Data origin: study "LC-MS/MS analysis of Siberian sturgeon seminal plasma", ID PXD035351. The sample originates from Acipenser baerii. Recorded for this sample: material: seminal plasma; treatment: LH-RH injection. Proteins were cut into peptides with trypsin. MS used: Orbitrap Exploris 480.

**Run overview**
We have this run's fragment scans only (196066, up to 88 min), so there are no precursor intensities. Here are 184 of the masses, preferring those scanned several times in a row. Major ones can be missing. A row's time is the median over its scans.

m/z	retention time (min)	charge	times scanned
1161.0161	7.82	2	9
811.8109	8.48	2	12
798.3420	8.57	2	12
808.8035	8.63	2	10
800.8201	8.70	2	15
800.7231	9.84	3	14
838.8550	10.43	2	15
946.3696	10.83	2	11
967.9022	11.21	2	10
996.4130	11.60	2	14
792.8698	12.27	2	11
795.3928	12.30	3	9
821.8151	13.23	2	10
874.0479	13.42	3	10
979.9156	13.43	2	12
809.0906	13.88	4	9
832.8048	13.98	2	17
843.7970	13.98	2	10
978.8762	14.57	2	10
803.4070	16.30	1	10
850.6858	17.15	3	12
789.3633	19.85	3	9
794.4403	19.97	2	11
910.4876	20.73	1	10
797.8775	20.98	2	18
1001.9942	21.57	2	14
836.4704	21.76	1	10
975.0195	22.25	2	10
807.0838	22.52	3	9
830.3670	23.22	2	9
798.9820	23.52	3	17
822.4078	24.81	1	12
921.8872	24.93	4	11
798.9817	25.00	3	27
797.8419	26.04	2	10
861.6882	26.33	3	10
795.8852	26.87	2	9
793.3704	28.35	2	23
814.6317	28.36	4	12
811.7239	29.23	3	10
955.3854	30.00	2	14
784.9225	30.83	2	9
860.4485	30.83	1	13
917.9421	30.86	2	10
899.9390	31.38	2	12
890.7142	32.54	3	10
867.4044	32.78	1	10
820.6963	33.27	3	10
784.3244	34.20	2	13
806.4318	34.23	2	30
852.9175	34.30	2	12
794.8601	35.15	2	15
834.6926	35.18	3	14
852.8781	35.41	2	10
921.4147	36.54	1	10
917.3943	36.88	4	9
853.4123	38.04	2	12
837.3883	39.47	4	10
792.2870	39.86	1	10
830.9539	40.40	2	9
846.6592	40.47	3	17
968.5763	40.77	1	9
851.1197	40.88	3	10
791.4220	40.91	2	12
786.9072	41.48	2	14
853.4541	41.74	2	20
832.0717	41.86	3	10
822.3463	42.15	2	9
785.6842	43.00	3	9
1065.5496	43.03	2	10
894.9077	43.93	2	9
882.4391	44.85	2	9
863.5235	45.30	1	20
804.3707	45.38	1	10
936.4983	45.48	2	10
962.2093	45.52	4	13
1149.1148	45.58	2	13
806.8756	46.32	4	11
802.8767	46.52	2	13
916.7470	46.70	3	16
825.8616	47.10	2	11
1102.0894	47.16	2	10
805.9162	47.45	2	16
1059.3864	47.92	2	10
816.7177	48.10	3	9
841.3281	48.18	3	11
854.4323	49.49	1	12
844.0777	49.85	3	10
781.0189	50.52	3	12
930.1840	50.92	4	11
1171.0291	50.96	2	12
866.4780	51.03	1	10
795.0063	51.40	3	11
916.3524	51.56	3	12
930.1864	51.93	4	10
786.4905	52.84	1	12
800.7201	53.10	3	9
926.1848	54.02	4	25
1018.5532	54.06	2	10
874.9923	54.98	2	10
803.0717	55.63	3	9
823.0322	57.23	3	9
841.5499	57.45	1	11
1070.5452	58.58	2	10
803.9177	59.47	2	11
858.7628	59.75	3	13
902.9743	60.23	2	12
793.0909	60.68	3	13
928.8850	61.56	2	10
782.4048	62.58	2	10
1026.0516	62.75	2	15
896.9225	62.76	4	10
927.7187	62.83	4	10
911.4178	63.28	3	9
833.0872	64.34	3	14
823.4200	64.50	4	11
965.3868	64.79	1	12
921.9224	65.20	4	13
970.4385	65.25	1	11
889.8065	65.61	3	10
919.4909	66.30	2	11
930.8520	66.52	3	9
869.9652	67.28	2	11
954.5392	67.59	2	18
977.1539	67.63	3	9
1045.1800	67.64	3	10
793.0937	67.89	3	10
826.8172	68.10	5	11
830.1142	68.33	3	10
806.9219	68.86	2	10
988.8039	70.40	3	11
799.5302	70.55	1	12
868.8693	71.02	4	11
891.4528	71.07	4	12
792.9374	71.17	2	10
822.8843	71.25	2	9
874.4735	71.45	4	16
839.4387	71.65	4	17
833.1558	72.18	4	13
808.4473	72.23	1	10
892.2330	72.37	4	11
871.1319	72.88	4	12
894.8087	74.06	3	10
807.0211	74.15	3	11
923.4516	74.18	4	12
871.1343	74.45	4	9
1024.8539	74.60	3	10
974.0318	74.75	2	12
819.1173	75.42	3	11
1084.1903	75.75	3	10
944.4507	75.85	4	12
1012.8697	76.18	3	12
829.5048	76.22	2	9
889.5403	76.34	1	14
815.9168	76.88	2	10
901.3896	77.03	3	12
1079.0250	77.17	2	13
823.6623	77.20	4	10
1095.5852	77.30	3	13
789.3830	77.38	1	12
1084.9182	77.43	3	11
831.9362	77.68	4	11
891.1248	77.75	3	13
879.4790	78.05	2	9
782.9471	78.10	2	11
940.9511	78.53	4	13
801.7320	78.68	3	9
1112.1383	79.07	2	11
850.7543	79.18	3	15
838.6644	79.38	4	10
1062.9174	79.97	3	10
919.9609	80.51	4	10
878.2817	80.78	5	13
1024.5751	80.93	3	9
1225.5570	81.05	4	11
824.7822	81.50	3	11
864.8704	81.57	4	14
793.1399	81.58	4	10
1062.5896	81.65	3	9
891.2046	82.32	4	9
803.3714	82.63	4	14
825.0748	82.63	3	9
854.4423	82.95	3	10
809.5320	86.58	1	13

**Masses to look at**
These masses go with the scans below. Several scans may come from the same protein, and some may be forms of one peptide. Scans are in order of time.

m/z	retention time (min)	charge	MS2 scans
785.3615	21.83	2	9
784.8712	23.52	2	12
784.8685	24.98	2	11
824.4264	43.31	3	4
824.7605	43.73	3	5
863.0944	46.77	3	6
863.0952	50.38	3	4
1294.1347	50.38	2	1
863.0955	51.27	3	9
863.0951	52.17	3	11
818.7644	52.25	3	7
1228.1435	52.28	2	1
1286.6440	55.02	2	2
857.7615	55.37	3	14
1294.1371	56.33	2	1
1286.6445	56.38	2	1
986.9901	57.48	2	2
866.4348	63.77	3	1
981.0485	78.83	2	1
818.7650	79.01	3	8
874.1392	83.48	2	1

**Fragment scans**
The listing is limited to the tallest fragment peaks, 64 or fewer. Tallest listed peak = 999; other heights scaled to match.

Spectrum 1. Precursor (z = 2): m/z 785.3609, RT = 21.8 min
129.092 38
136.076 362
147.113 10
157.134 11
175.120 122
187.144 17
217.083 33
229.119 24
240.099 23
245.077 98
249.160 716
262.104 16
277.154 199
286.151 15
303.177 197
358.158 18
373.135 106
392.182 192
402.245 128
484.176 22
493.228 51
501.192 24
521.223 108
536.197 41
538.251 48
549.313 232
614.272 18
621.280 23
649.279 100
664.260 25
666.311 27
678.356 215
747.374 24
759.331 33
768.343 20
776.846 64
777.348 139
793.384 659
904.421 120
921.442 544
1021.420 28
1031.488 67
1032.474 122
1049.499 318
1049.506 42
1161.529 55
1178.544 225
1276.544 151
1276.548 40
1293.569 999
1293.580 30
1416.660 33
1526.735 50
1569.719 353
Candidates, best first: {"YIDEQQN(deam)EFVQR": "firm, 99%"}
Protein: Beta-Ala-His dipeptidase (EOD39_5333, A0A444UEL7, Acipenser ruthenus)
Marked peaks: Y immonium at 136.08, y1 at 175.12, internal DE-CO at 217.08, internal ID at 229.12, internal DE at 245.08, a2 at 249.16, b2 at 277.15, y2-NH3 at 286.15, y2 at 303.18, internal IDE at 358.16, internal DEQ at 373.14, b3 at 392.18, y3 at 402.25, a4 at 493.23, internal DEQQ at 501.19, b4 at 521.22, y4 at 549.31, b5 at 649.28, y5 at 678.36, b6-H2O at 759.33, prec-NH3 2+ at 776.85, b6 at 777.35, y6 at 793.38, y7-NH3 at 904.42, y7 at 921.44, y8-H2O at 1031.49, y8-NH3 at 1032.47, y8 at 1049.50, y9 at 1178.54, y10-NH3 at 1276.54, y10 at 1293.57, prec at 1569.72

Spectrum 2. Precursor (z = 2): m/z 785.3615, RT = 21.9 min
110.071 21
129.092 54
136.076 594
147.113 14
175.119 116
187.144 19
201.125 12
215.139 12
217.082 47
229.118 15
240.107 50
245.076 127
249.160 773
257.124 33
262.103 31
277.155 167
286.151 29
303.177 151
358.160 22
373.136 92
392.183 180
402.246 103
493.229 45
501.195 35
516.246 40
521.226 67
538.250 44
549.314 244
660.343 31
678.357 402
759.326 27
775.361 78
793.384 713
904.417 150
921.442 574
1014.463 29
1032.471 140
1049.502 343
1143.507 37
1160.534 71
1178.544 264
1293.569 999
The same precursor as scan 1 and at about the same time. Recurring here: scan 1's y3, y4, y5, y6, y7, y8, y9 and y10.
Candidates, best first: {"YIDEQQN(deam)EFVQR": "firm, 99%"}
Protein: Beta-Ala-His dipeptidase (EOD39_5333, A0A444UEL7, Acipenser ruthenus)
Marked peaks: Y immonium at 136.08, y1 at 175.12, internal ID-CO at 201.13, internal DE-CO at 217.08, internal ID at 229.12, internal DE at 245.08, a2 at 249.16, internal QQ at 257.12, b2 at 277.16, y2-NH3 at 286.15, y2 at 303.18, internal IDE at 358.16, internal DEQ at 373.14, b3 at 392.18, y3 at 402.25, a4 at 493.23, internal DEQQ at 501.20, y8-H2O 2+ at 516.25, b4 at 521.23, y4 at 549.31, y5-H2O at 660.34, y5 at 678.36, b6-H2O at 759.33, y6 at 793.38, y7-NH3 at 904.42, y7 at 921.44, y8-NH3 at 1032.47, y8 at 1049.50, y9-H2O at 1160.53, y9 at 1178.54, y10 at 1293.57

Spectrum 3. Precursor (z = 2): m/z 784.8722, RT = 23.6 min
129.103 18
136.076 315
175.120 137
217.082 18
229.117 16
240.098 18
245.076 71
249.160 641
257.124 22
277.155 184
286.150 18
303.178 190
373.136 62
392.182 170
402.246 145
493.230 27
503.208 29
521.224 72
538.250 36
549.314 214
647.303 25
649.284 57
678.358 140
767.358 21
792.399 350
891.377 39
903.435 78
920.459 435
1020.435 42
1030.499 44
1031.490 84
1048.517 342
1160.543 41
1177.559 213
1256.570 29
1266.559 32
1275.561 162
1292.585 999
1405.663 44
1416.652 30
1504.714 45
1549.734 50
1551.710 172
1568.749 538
Compared with scan 1, the neutral mass is about 0.98 Da lighter. The peaks in common include scan 1's b3, b4, b5, y1, y2, y3, y4 and y5. Shifted by that mass: that scan's y6 to 792.40, y7 to 920.46, y8 to 1048.52, y9 to 1177.56, y10 to 1292.59.
Candidates, best first: {"YIDEQQNEFVQR": "firm, 99%"}
Protein: Beta-Ala-His dipeptidase (EOD39_5333, A0A444UEL7, Acipenser ruthenus)
Marked peaks: Y immonium at 136.08, y1 at 175.12, internal DE-CO at 217.08, internal ID at 229.12, internal DE at 245.08, a2 at 249.16, internal QQ at 257.12, b2 at 277.16, y2-NH3 at 286.15, y2 at 303.18, internal DEQ at 373.14, b3 at 392.18, y3 at 402.25, a4 at 493.23, b4-H2O at 503.21, b4 at 521.22, y4 at 549.31, b5 at 649.28, y5 at 678.36, y6 at 792.40, b7 at 891.38, y7-NH3 at 903.44, y7 at 920.46, b8 at 1020.44, y8-H2O at 1030.50, y8-NH3 at 1031.49, y8 at 1048.52, y9-NH3 at 1160.54, y9 at 1177.56, b10 at 1266.56, y10-NH3 at 1275.56, y10 at 1292.59, y11 at 1405.66

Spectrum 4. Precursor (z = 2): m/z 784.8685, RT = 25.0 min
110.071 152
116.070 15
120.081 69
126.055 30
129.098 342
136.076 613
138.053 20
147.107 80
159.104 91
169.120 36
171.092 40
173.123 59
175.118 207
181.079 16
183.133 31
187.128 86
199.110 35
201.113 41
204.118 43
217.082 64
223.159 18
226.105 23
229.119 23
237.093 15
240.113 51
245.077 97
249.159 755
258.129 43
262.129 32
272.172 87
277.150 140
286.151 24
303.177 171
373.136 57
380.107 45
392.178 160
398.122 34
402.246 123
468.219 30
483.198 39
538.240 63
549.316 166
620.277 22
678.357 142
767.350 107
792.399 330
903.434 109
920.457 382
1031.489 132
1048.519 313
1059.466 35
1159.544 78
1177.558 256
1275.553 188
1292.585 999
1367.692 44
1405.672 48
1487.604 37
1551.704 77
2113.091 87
Same precursor as scan 3. The peaks in common include that scan's y4, y5, y6, y7, y8, y9, y10 and y11.
Candidates, best first: {"YIDEQQNEFVQR": "firm, 99%"}
Protein: Beta-Ala-His dipeptidase (EOD39_5333, A0A444UEL7, Acipenser ruthenus)
Marked peaks: F immonium at 120.08, Y immonium at 136.08, y1 at 175.12, internal DE-CO at 217.08, internal ID at 229.12, internal DE at 245.08, a2 at 249.16, y2-NH3 at 286.15, y2 at 303.18, internal DEQ at 373.14, b3 at 392.18, y3 at 402.25, y4 at 549.32, y5 at 678.36, y6 at 792.40, y7-NH3 at 903.43, y7 at 920.46, y8-NH3 at 1031.49, y8 at 1048.52, y9-H2O at 1159.54, y9 at 1177.56, y10-NH3 at 1275.55, y10 at 1292.59, y11 at 1405.67

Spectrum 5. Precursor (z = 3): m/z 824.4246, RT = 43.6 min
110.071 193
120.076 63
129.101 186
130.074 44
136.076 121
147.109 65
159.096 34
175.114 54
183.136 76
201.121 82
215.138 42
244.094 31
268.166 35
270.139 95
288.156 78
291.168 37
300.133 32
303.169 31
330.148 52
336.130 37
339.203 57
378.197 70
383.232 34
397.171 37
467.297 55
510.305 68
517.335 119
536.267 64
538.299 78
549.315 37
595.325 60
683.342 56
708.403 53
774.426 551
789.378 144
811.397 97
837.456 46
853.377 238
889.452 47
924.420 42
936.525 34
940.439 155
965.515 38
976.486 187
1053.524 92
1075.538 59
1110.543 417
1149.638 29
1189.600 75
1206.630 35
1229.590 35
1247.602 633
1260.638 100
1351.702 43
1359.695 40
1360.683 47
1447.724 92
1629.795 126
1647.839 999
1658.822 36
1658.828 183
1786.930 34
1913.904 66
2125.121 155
Candidates, best first: {"VTMPISAKPWVADVSDPQFVAGR": "good, 90%"}
Protein: a variant or close relative of Beta-Ala-His dipeptidase (EOD39_5333, A0A444UEL7, Acipenser ruthenus)
Marked peaks: b2 at 201.12, y5 at 549.32, y7 at 774.43, y8 at 889.45, y9 at 976.49, y10 at 1075.54, y13 at 1360.68

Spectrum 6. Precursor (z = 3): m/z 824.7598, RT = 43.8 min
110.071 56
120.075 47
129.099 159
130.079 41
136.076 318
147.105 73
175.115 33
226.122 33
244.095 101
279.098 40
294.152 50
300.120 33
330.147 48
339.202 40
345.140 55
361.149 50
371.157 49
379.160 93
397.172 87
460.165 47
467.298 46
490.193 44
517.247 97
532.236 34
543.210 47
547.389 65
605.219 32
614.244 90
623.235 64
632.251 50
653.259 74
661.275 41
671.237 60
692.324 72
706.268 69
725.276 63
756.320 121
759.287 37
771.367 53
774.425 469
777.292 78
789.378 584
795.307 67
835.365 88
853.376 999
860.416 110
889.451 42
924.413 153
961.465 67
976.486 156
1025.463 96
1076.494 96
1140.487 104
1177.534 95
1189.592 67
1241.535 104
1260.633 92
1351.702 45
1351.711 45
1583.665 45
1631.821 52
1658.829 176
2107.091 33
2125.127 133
Candidates, best first: {"VTMPISAKPWVADVSDPQFVAGR selected as M+1": "tentative, 60%", "something else": "tentative, 40%"}
Protein: a variant or close relative of Beta-Ala-His dipeptidase (EOD39_5333, A0A444UEL7, Acipenser ruthenus), if the peptide is right
Marked peaks: y7 at 774.43, y8 at 889.45, y9 at 976.49

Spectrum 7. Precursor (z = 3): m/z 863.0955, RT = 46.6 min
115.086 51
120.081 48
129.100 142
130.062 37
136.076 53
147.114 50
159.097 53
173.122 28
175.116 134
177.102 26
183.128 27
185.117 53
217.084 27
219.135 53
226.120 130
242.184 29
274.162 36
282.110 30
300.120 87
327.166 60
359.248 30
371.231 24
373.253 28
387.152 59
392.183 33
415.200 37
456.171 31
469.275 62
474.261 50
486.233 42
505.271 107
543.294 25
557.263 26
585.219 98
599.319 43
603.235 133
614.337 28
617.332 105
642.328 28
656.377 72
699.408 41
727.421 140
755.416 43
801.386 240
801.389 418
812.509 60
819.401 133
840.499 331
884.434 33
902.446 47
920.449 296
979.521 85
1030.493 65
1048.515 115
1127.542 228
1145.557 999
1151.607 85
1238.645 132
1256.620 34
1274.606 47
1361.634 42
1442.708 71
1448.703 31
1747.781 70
Candidates, best first: {"LKEWVAIPSDSSEPQTW(ox)DEVVR": "good, 90%"}
Protein: Beta-Ala-His dipeptidase (EOD39_5333, A0A444UEL7, Acipenser ruthenus)
Marked peaks: y1 at 175.12, internal SE at 217.08, internal PQ at 226.12, b2 at 242.18, internal PSD-H2O at 282.11, internal PSD at 300.12, internal PQT at 327.17, b3 at 371.23, y3 at 373.25, internal PSDS at 387.15, internal EWV at 415.20, b8 2+ at 469.28, internal EWVA at 486.23, internal KEWV at 543.29, y5-H2O at 599.32, y5 at 617.33, b5 at 656.38, b6 at 727.42, y6-H2O at 801.39, a7 at 812.51, y6 at 819.40, b7 at 840.50, y7-H2O at 902.45, y7 at 920.45, y8-H2O at 1030.49, y8 at 1048.52, y9-H2O at 1127.54, y9 at 1145.56, y10 at 1274.61, y11 at 1361.63, b13 at 1442.71, y15 at 1747.78

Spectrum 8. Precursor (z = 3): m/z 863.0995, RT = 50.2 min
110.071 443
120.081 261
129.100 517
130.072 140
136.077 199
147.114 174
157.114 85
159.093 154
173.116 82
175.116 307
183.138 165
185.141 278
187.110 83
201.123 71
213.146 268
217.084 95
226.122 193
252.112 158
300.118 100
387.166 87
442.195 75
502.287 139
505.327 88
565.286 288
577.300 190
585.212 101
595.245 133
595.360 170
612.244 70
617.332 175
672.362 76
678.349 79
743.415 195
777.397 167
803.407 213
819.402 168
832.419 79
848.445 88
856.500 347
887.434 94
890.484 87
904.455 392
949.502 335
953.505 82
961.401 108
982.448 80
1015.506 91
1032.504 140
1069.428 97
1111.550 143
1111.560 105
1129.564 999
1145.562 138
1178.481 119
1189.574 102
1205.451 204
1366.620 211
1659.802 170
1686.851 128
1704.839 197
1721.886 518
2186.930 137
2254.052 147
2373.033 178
Candidates, best first: {"LKEW(ox)VAIPSDSSEPQTWDEVVR": "speculative, 35%", "something else": "fair, 65%"}
Protein: Beta-Ala-His dipeptidase (EOD39_5333, A0A444UEL7, Acipenser ruthenus), if the peptide is right
Marked peaks: W immonium at 159.09, y1 at 175.12, internal PSD at 300.12, internal SEPQ at 442.20, y9 2+ at 565.29, y5 at 617.33, b5 at 672.36, b6 at 743.42, y6 at 803.41, b7 at 856.50, y7-NH3 at 887.43, y7 at 904.46, y8 at 1032.50, y9-H2O at 1111.55, y9 at 1129.56

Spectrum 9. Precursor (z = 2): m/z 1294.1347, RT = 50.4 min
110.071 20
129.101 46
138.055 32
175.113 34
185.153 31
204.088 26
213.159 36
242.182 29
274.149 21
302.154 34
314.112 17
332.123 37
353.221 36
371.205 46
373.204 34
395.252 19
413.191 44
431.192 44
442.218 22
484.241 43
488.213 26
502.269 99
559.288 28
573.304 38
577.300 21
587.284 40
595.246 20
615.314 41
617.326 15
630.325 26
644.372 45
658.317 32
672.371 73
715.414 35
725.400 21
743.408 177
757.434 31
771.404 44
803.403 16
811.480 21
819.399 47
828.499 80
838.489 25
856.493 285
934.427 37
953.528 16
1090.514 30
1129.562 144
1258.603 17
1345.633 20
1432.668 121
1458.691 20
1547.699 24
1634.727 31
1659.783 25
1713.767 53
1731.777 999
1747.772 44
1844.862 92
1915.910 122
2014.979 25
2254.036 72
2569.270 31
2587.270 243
Candidates, best first: {"LKEW(ox)VAIPSDSSEPQTWDEVVR": "fair, 75%", "something else": "speculative, 25%"}
Protein: Beta-Ala-His dipeptidase (EOD39_5333, A0A444UEL7, Acipenser ruthenus), if the peptide is right
Marked peaks: b2 at 242.18, internal EW(ox)-H2O at 314.11, internal EW(ox) at 332.12, b3-H2O at 353.22, internal EW(ox)V at 431.19, internal KEW(ox)V at 559.29, b4 at 573.30, y5 at 617.33, a5 at 644.37, b5 at 672.37, a6 at 715.41, b6-H2O at 725.40, b6 at 743.41, y6 at 803.40, a7 at 828.50, b7-H2O at 838.49, b7 at 856.49, y9 at 1129.56, y10 at 1258.60, y11 at 1345.63, y12 at 1432.67, b13 at 1458.69, y13 at 1547.70, y14 at 1634.73, y15-H2O at 1713.77, y15 at 1731.78, y16 at 1844.86, y17 at 1915.91, y18 at 2014.98, prec at 2587.27

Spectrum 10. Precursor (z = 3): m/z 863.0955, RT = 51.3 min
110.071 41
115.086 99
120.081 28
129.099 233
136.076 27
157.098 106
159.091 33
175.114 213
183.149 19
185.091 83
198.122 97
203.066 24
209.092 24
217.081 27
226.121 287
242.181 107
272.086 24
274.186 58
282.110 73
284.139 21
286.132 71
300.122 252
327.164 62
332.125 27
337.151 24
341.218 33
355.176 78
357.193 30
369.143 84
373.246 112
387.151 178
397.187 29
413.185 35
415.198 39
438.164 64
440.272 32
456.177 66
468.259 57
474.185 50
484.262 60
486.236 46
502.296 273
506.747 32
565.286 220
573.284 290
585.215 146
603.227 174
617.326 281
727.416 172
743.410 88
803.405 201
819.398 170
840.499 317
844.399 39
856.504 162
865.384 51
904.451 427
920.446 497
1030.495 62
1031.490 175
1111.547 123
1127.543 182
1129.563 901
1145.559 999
Candidates, best first: {"LKEWVAIPSDSSEPQTW(ox)DEVVR": "speculative, 35%", "something else": "fair, 65%"}
Protein: Beta-Ala-His dipeptidase (EOD39_5333, A0A444UEL7, Acipenser ruthenus), if the peptide is right
Marked peaks: W immonium at 159.09, y2 at 274.19, internal PSD-H2O at 282.11, internal PSD at 300.12, internal PQT at 327.16, internal WVA at 357.19, internal PSDS at 387.15, internal EWV-H2O at 397.19, internal EWV at 415.20, internal PSDSS at 474.19, internal EWVA at 486.24, y4 at 502.30, y9 2+ at 573.28, internal PSDSSE at 603.23, y5 at 617.33, b6 at 727.42, y6 at 819.40, b7 at 840.50, y15-H2O 2+ at 865.38, y7 at 920.45, y8-H2O at 1030.50, y8-NH3 at 1031.49, y9-H2O at 1127.54, y9 at 1145.56

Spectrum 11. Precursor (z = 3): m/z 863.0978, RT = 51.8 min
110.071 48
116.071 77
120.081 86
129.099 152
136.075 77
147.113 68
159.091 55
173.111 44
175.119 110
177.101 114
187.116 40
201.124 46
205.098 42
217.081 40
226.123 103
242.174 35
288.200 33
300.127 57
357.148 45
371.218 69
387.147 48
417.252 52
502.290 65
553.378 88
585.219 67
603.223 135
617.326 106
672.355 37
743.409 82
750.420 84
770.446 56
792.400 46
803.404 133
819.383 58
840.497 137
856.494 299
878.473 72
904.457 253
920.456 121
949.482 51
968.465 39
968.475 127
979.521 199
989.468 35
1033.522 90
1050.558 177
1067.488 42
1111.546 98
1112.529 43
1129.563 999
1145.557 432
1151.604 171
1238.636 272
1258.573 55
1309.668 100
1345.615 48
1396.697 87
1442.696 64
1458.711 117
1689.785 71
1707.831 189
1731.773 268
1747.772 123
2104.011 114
Candidates, best first: {"LKEW(ox)VAIPSDSSEPQTWDEVVR": "speculative, 35%", "something else": "fair, 65%"}
Protein: Beta-Ala-His dipeptidase (EOD39_5333, A0A444UEL7, Acipenser ruthenus), if the peptide is right
Marked peaks: W immonium at 159.09, y1 at 175.12, internal PSDSSE at 603.22, y5 at 617.33, b6 at 743.41, y6 at 803.40, b7 at 856.49, y7 at 904.46, y9-H2O at 1111.55, y9-NH3 at 1112.53, y9 at 1129.56, b13 at 1458.71, y15 at 1731.77

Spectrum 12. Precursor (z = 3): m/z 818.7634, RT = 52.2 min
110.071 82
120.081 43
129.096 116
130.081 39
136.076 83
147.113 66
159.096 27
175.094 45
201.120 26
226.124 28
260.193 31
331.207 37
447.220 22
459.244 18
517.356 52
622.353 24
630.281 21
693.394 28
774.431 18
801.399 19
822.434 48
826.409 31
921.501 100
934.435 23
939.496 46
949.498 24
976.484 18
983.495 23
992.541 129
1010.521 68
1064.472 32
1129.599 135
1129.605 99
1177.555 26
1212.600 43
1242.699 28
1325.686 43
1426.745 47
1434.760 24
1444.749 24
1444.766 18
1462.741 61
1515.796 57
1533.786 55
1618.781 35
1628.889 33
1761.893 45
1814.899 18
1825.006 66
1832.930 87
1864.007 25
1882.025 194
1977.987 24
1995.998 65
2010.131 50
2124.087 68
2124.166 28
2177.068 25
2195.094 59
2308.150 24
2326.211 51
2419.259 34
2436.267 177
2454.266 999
Candidates, best first: {"GASDNKGPVLAWLHAVEAYQSLK": "good, 90%"}
Protein: a variant or close relative of Beta-Ala-His dipeptidase (EOD39_5333, A0A444UEL7, Acipenser ruthenus)
Marked peaks: H immonium at 110.07, Y immonium at 136.08, y1 at 147.11, y2 at 260.19, b7 at 630.28, b9 at 826.41, b10 at 939.50, b11 at 1010.52, y12-H2O at 1426.75, y12 at 1444.77, y13 at 1515.80, y14 at 1628.89, y16 at 1825.01, y17-H2O at 1864.01, y17 at 1882.03, y18 at 2010.13, y19 at 2124.17, b21-H2O at 2177.07, b21 at 2195.09, b22 at 2308.15, y21 at 2326.21

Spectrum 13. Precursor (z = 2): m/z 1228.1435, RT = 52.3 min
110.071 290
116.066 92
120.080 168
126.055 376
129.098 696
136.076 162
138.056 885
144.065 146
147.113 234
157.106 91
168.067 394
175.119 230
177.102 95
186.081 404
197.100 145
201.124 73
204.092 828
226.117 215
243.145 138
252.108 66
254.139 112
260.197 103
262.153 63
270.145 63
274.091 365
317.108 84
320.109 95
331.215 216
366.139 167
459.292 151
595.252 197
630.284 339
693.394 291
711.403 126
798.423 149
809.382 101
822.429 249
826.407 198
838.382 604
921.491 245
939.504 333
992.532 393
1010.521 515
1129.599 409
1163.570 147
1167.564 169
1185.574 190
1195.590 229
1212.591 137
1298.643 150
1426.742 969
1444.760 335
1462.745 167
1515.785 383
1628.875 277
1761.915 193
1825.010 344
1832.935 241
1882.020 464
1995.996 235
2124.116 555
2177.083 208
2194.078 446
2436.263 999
Candidates, best first: {"GASDNKGPVLAWLHAVEAYQSLK selected as M+1": "good, 90%"}
Protein: a variant or close relative of Beta-Ala-His dipeptidase (EOD39_5333, A0A444UEL7, Acipenser ruthenus)
Marked peaks: H immonium at 110.07, Y immonium at 136.08, y1 at 147.11, y2 at 260.20, internal SDN at 317.11, b7 at 630.28, b9-NH3 at 809.38, b9 at 826.41, b10-H2O at 921.49, b11 at 1010.52, y12-H2O at 1426.74, y12 at 1444.76, y13 at 1515.79, y14 at 1628.88, y16 at 1825.01, y17 at 1882.02, b21-H2O at 2177.08

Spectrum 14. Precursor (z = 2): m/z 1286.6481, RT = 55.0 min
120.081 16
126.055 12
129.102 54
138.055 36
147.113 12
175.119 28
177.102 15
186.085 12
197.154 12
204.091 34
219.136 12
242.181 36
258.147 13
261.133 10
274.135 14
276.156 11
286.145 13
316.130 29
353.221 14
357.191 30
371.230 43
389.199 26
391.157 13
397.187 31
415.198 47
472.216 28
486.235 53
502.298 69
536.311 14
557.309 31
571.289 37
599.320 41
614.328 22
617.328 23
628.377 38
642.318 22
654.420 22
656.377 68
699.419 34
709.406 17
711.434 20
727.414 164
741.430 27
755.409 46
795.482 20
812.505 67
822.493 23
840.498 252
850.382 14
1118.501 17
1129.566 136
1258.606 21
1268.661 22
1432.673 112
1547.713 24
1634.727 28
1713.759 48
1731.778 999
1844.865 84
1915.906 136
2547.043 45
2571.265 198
Candidates, best first: {"LKEWVAIPSDSSEPQTWDEVVR selected as M+1": "firm, 99%"}
Protein: Beta-Ala-His dipeptidase (EOD39_5333, A0A444UEL7, Acipenser ruthenus)
Marked peaks: y1 at 175.12, internal KE at 258.15, internal EW at 316.13, b3-H2O at 353.22, internal WVA at 357.19, b3 at 371.23, internal EWV-H2O at 397.19, internal EWV at 415.20, internal EWVA at 486.24, y4 at 502.30, b4 at 557.31, y5-H2O at 599.32, y5 at 617.33, b5 at 656.38, a6 at 699.42, b6-H2O at 709.41, b6 at 727.41, a7 at 812.51, b7-H2O at 822.49, b7 at 840.50, y9 at 1129.57, y10 at 1258.61, y12 at 1432.67, y14 at 1634.73, y15-H2O at 1713.76, y15 at 1731.78, y16 at 1844.87, y17 at 1915.91, prec at 2571.27

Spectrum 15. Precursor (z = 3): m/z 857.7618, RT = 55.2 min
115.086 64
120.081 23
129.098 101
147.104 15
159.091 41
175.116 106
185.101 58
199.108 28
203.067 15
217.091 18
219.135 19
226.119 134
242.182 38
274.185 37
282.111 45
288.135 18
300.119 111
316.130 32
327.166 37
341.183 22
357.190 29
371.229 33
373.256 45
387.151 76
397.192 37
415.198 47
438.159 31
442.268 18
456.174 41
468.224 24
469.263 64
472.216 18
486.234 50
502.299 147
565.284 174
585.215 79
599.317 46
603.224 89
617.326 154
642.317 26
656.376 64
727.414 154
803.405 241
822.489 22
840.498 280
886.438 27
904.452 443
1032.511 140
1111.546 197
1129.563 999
Compared with scan 7, this peptide measures about 16.00 Da lighter. Recurring here: scan 7's b3, b5, b6, b7, y3 and y5. Shifted by that mass: that scan's y6 to 803.41, y7 to 904.45, y8 to 1032.51, y9 to 1129.56.
Candidates, best first: {"LKEWVAIPSDSSEPQTWDEVVR": "firm, 99%"}
Protein: Beta-Ala-His dipeptidase (EOD39_5333, A0A444UEL7, Acipenser ruthenus)
Marked peaks: W immonium at 159.09, internal SD at 203.07, internal PQ at 226.12, y2 at 274.19, internal PSD-H2O at 282.11, internal TW at 288.14, internal PSD at 300.12, internal EW at 316.13, internal PQT at 327.17, internal WVA at 357.19, b3 at 371.23, y3 at 373.26, internal PSDS at 387.15, internal EWV at 415.20, internal EWVA at 486.23, y4 at 502.30, y9 2+ at 565.28, y5-H2O at 599.32, internal PSDSSE at 603.22, y5 at 617.33, b5 at 656.38, b6 at 727.41, y6 at 803.41, b7-H2O at 822.49, b7 at 840.50, y7-H2O at 886.44, y7 at 904.45, y8 at 1032.51, y9-H2O at 1111.55, y9 at 1129.56

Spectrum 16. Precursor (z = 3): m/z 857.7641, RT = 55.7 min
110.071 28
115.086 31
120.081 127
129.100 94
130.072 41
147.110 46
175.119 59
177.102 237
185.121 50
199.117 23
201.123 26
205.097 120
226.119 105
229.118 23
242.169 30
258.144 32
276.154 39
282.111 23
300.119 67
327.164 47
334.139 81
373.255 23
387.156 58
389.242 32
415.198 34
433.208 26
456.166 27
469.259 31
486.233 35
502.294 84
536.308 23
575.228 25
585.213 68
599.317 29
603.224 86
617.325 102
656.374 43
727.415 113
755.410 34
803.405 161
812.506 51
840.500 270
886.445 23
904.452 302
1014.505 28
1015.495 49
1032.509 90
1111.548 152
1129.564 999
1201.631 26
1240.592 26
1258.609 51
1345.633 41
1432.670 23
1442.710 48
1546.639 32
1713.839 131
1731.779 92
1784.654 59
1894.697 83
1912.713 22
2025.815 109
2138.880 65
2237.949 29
The same precursor as scan 15 and at about the same time. Recurring here: that scan's b7, y3, y4, y5, y6, y7, y8 and y9.
Candidates, best first: {"LKEWVAIPSDSSEPQTWDEVVR": "firm, 99%"}
Protein: Beta-Ala-His dipeptidase (EOD39_5333, A0A444UEL7, Acipenser ruthenus)
Marked peaks: y1 at 175.12, internal EV-CO at 201.12, internal PQ at 226.12, internal EV at 229.12, internal KE at 258.14, internal PSD-H2O at 282.11, internal PSD at 300.12, internal PQT at 327.16, y3 at 373.26, internal EWV at 415.20, internal EWVA at 486.23, y4 at 502.29, y5-H2O at 599.32, internal PSDSSE at 603.22, y5 at 617.33, b5 at 656.37, b6 at 727.42, y6 at 803.41, a7 at 812.51, b7 at 840.50, y7-H2O at 886.45, y7 at 904.45, y8-H2O at 1014.51, y8 at 1032.51, y9-H2O at 1111.55, y9 at 1129.56, y10-H2O at 1240.59, y10 at 1258.61, y11 at 1345.63, y12 at 1432.67, b13 at 1442.71, y15 at 1731.78

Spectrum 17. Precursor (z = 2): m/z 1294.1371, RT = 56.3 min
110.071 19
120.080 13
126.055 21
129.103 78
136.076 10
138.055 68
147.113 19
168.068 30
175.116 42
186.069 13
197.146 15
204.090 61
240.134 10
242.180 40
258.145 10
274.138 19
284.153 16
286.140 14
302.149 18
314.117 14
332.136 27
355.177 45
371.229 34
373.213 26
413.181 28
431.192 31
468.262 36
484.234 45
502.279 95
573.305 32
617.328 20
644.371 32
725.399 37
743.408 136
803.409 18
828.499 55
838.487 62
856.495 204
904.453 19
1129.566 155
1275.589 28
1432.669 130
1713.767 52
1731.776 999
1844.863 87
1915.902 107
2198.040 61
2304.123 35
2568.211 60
Same neutral mass as scan 7, in a different charge state, but 10 min later. A modification may sit on another residue here, which would move the fragments between the two sites. Recurring here: scan 7's b3, y1 and y5.
Candidates, best first: {"LKEW(ox)VAIPSDSSEPQTWDEVVR": "good, 90%"}
Protein: Beta-Ala-His dipeptidase (EOD39_5333, A0A444UEL7, Acipenser ruthenus)
Marked peaks: y1 at 175.12, internal KE-H2O at 240.13, internal KE at 258.15, internal W(ox)V at 302.15, b3 at 371.23, internal EW(ox)V-H2O at 413.18, internal EW(ox)V at 431.19, b4 at 573.31, y5 at 617.33, b6-H2O at 725.40, b6 at 743.41, y6 at 803.41, a7 at 828.50, b7-H2O at 838.49, b7 at 856.50, y7 at 904.45, y9 at 1129.57, y12 at 1432.67, y15-H2O at 1713.77, y15 at 1731.78, y16 at 1844.86, y17 at 1915.90

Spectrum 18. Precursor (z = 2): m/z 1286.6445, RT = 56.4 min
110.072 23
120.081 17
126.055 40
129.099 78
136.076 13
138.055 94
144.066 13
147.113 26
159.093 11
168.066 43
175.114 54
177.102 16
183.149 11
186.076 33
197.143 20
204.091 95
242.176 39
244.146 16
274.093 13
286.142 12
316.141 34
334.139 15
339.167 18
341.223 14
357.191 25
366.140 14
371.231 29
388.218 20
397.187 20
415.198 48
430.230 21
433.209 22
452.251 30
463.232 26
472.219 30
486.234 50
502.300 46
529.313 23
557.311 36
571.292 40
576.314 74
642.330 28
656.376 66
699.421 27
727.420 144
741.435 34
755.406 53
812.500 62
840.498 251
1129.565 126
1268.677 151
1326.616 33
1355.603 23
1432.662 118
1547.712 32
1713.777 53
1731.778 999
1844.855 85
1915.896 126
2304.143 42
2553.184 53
Candidates, best first: {"LKEWVAIPSDSSEPQTWDEVVR selected as M+1": "good, 90%"}
Protein: Beta-Ala-His dipeptidase (EOD39_5333, A0A444UEL7, Acipenser ruthenus)
Marked peaks: W immonium at 159.09, internal WVA at 357.19, b3 at 371.23, internal EWV-H2O at 397.19, internal EWV at 415.20, internal EWVA at 486.23, y4 at 502.30, a4 at 529.31, b4 at 557.31, b5 at 656.38, a6 at 699.42, b6 at 727.42, a7 at 812.50, b7 at 840.50, y9 at 1129.57, y12 at 1432.66, y13 at 1547.71, y15-H2O at 1713.78, y15 at 1731.78, y16 at 1844.86, y17 at 1915.90

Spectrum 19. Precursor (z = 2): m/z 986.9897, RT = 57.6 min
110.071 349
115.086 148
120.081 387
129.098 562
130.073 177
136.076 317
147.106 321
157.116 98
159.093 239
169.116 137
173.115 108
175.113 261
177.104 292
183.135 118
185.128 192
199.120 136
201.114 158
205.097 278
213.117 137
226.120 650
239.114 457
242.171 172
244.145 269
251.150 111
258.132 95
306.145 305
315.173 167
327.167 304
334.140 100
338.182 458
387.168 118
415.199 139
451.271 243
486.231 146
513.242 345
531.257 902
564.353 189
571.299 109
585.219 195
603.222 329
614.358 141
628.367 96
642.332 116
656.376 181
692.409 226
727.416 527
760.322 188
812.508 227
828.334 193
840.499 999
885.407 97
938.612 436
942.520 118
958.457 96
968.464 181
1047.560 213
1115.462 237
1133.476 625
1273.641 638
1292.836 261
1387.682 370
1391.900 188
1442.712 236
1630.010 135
Relative to scan 15, the neutral mass is about 598.30 Da lighter. The peaks in common include that scan's b5, b6 and b7. Shifted by that mass: that scan's y7 to 306.15 (y2 here), y9 to 531.26 (y4 here).
Candidates, best first: {"LKEWVAIPSDSSEPQTW": "good, 90%"}
Protein: Beta-Ala-His dipeptidase (EOD39_5333, A0A444UEL7, Acipenser ruthenus)
Marked peaks: W immonium at 159.09, y1 at 205.10, y2 at 306.15, internal PQT at 327.17, internal EWV at 415.20, internal EWVA at 486.23, y4-H2O at 513.24, y4 at 531.26, internal PSDSSE at 603.22, b5 at 656.38, b6 at 727.42, a7 at 812.51, b7 at 840.50, y10-H2O at 1115.46, y10 at 1133.48, b13 at 1442.71

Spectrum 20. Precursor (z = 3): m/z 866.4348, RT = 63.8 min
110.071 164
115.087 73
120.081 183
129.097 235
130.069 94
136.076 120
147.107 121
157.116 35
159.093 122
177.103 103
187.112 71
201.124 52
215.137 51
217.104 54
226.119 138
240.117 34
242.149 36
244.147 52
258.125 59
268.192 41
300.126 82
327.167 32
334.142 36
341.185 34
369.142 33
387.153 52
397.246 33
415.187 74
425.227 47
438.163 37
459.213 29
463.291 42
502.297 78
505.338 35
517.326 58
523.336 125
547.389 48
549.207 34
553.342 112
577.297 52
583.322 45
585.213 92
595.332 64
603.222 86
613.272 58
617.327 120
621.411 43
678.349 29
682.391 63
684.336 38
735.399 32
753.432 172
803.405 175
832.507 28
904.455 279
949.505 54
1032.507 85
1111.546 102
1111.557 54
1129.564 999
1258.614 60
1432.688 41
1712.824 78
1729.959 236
Against scan 16, the neutral mass is about 26.01 Da heavier. Shared peaks include scan 16's y4, y5, y6, y7, y8, y9, y10 and y12. Moved by the same mass: scan 16's b5 to 682.39, b6 to 753.43.
Candidates, best first: {"(+26)-LKEWVAIPSDSSEPQTWDEVVR": "good, 85%", "something else": "speculative, 15%"}
Protein: Beta-Ala-His dipeptidase (EOD39_5333, A0A444UEL7, Acipenser ruthenus)
Marked peaks: W immonium at 159.09, internal PQT at 327.17, internal PSDS at 387.15, b3 at 397.25, y4 at 502.30, b4 at 583.32, internal PSDSSE at 603.22, y5 at 617.33, b5 at 682.39, b6 at 753.43, y6 at 803.41, y7 at 904.46, y8 at 1032.51, y9-H2O at 1111.56, y9 at 1129.56, y10 at 1258.61, y12 at 1432.69

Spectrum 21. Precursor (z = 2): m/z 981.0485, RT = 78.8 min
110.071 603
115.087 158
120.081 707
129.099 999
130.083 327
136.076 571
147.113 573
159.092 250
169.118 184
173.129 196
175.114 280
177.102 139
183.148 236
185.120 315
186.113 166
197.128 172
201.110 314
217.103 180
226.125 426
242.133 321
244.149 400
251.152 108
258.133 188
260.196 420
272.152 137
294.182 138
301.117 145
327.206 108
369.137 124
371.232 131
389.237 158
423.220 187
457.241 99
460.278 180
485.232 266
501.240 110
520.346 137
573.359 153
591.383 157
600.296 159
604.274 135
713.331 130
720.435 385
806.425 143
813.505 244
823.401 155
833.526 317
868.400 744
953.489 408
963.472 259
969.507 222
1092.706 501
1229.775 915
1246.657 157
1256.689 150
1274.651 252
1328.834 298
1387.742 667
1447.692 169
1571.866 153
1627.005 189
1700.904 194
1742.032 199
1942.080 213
Candidates, best first: {"M(ox)PNGQSVHLPPVILAELK selected as M+2": "fair, 80%", "M(ox)PN(deam)GQSVHLPPVILAELK selected as M+1": "speculative, 5%", "something else": "speculative, 15%"}
Protein: a variant or close relative of Beta-Ala-His dipeptidase (EOD39_5333, A0A444UEL7, Acipenser ruthenus)
Marked peaks, assuming the first: H immonium at 110.07, y1 at 147.11, a2 at 217.10, y2 at 260.20, internal PPV at 294.18, y3-H2O at 371.23, y3 at 389.24, y4 at 460.28, internal PPVIL at 520.35, y5 at 573.36, internal PPVILA at 591.38, y10 at 1092.71, y11 at 1229.78, y12 at 1328.83

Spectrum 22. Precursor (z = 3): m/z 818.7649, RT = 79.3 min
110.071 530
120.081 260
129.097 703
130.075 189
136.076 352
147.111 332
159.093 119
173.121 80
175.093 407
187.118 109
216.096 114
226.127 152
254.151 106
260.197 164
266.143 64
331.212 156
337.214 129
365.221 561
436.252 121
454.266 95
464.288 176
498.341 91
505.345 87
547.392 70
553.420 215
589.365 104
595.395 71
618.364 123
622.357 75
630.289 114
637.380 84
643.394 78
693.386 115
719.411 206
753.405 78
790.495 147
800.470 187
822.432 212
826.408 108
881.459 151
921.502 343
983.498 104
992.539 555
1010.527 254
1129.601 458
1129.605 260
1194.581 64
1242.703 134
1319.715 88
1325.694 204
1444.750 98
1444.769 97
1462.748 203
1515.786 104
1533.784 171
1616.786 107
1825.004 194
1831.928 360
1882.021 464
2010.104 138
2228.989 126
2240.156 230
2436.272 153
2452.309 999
The same precursor as scan 12, but 27 min later. Recurring here: that scan's b11, y1, y2, y12, y13, y16, y17 and y18.
Candidates, best first: {"GASDNKGPVLAWLHAVEAYQSLK": "good, 90%"}
Protein: a variant or close relative of Beta-Ala-His dipeptidase (EOD39_5333, A0A444UEL7, Acipenser ruthenus)
Marked peaks: H immonium at 110.07, Y immonium at 136.08, y1 at 147.11, W immonium at 159.09, b3 at 216.10, internal GPV at 254.15, y2 at 260.20, b7 at 630.29, b9 at 826.41, b11 at 1010.53, y12 at 1444.75, y13 at 1515.79, y16 at 1825.00, y17 at 1882.02, y18 at 2010.10

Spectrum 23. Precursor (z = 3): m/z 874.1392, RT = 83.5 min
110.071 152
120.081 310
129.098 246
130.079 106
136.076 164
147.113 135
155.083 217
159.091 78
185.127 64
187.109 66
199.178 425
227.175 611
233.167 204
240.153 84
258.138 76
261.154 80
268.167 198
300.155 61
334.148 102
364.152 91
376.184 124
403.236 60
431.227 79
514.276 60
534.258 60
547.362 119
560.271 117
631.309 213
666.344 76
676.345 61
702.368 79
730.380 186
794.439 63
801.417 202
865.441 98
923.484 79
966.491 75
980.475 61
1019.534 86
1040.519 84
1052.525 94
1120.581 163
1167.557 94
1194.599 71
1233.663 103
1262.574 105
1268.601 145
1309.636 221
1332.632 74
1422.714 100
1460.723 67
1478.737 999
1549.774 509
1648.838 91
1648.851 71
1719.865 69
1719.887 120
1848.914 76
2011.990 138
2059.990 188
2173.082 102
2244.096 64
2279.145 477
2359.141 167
Candidates, best first: {"ILIPGIYEAVAPLTDEEKNLYEK selected as M+2": "firm, 99%"}
Protein: a variant or close relative of Beta-Ala-His dipeptidase (EOD39_5333, A0A444UEL7, Acipenser ruthenus)
Marked peaks: Y immonium at 136.08, y1 at 147.11, internal PG at 155.08, a2 at 199.18, b2 at 227.18, internal IPG at 268.17, internal EAV at 300.16, internal YEA at 364.15, internal PGIY at 431.23, internal PGIYE at 560.27, internal PGIYEA at 631.31, y5 at 666.34, y6 at 794.44, y7 at 923.48, y8 at 1052.53, y9 at 1167.56, y10 at 1268.60, y12-H2O at 1460.72, y12 at 1478.74, y13 at 1549.77, y14 at 1648.84, y15 at 1719.89, y16 at 1848.91, y17 at 2011.99, y20 at 2279.15

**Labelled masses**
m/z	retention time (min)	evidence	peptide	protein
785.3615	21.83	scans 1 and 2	YIDEQQN(deam)EFVQR	Beta-Ala-His dipeptidase (A0A444UEL7)
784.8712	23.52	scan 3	YIDEQQNEFVQR	Beta-Ala-His dipeptidase (A0A444UEL7)
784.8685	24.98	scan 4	YIDEQQNEFVQR	Beta-Ala-His dipeptidase (A0A444UEL7)
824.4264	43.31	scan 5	VTMPISAKPWVADVSDPQFVAGR	a variant or close relative of Beta-Ala-His dipeptidase (A0A444UEL7)
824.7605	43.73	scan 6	VTMPISAKPWVADVSDPQFVAGR selected as M+1 (uncertain)	a variant or close relative of Beta-Ala-His dipeptidase (A0A444UEL7), if the peptide is right
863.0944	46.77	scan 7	LKEWVAIPSDSSEPQTW(ox)DEVVR	Beta-Ala-His dipeptidase (A0A444UEL7)
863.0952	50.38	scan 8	LKEW(ox)VAIPSDSSEPQTWDEVVR (only a guess)	Beta-Ala-His dipeptidase (A0A444UEL7), if the peptide is right
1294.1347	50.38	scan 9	LKEW(ox)VAIPSDSSEPQTWDEVVR (uncertain)	Beta-Ala-His dipeptidase (A0A444UEL7), if the peptide is right
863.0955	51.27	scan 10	LKEWVAIPSDSSEPQTW(ox)DEVVR (only a guess)	Beta-Ala-His dipeptidase (A0A444UEL7), if the peptide is right
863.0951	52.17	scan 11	LKEW(ox)VAIPSDSSEPQTWDEVVR (only a guess)	Beta-Ala-His dipeptidase (A0A444UEL7), if the peptide is right
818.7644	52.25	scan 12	GASDNKGPVLAWLHAVEAYQSLK	a variant or close relative of Beta-Ala-His dipeptidase (A0A444UEL7)
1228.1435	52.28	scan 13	GASDNKGPVLAWLHAVEAYQSLK selected as M+1	a variant or close relative of Beta-Ala-His dipeptidase (A0A444UEL7)
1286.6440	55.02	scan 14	LKEWVAIPSDSSEPQTWDEVVR selected as M+1	Beta-Ala-His dipeptidase (A0A444UEL7)
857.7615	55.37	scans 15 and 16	LKEWVAIPSDSSEPQTWDEVVR	Beta-Ala-His dipeptidase (A0A444UEL7)
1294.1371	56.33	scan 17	LKEW(ox)VAIPSDSSEPQTWDEVVR	Beta-Ala-His dipeptidase (A0A444UEL7)
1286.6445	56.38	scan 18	LKEWVAIPSDSSEPQTWDEVVR selected as M+1	Beta-Ala-His dipeptidase (A0A444UEL7)
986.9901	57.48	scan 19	LKEWVAIPSDSSEPQTW	Beta-Ala-His dipeptidase (A0A444UEL7)
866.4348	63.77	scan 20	(+26)-LKEWVAIPSDSSEPQTWDEVVR	Beta-Ala-His dipeptidase (A0A444UEL7)
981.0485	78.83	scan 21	M(ox)PNGQSVHLPPVILAELK selected as M+2 (uncertain)	a variant or close relative of Beta-Ala-His dipeptidase (A0A444UEL7)
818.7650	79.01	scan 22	GASDNKGPVLAWLHAVEAYQSLK	a variant or close relative of Beta-Ala-His dipeptidase (A0A444UEL7)
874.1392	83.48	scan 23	ILIPGIYEAVAPLTDEEKNLYEK selected as M+2	a variant or close relative of Beta-Ala-His dipeptidase (A0A444UEL7)

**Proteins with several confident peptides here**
- Scans 1, 2, 3, 4, 5, 7, 12, 13, 14, 15, 16, 17, 18, 19, 20, 21, 22 and 23: 7 peptides of Beta-Ala-His dipeptidase (EOD39_5333, A0A444UEL7, Acipenser ruthenus) or of its close relatives. Scans 6, 8, 9, 10 and 11 may belong here too.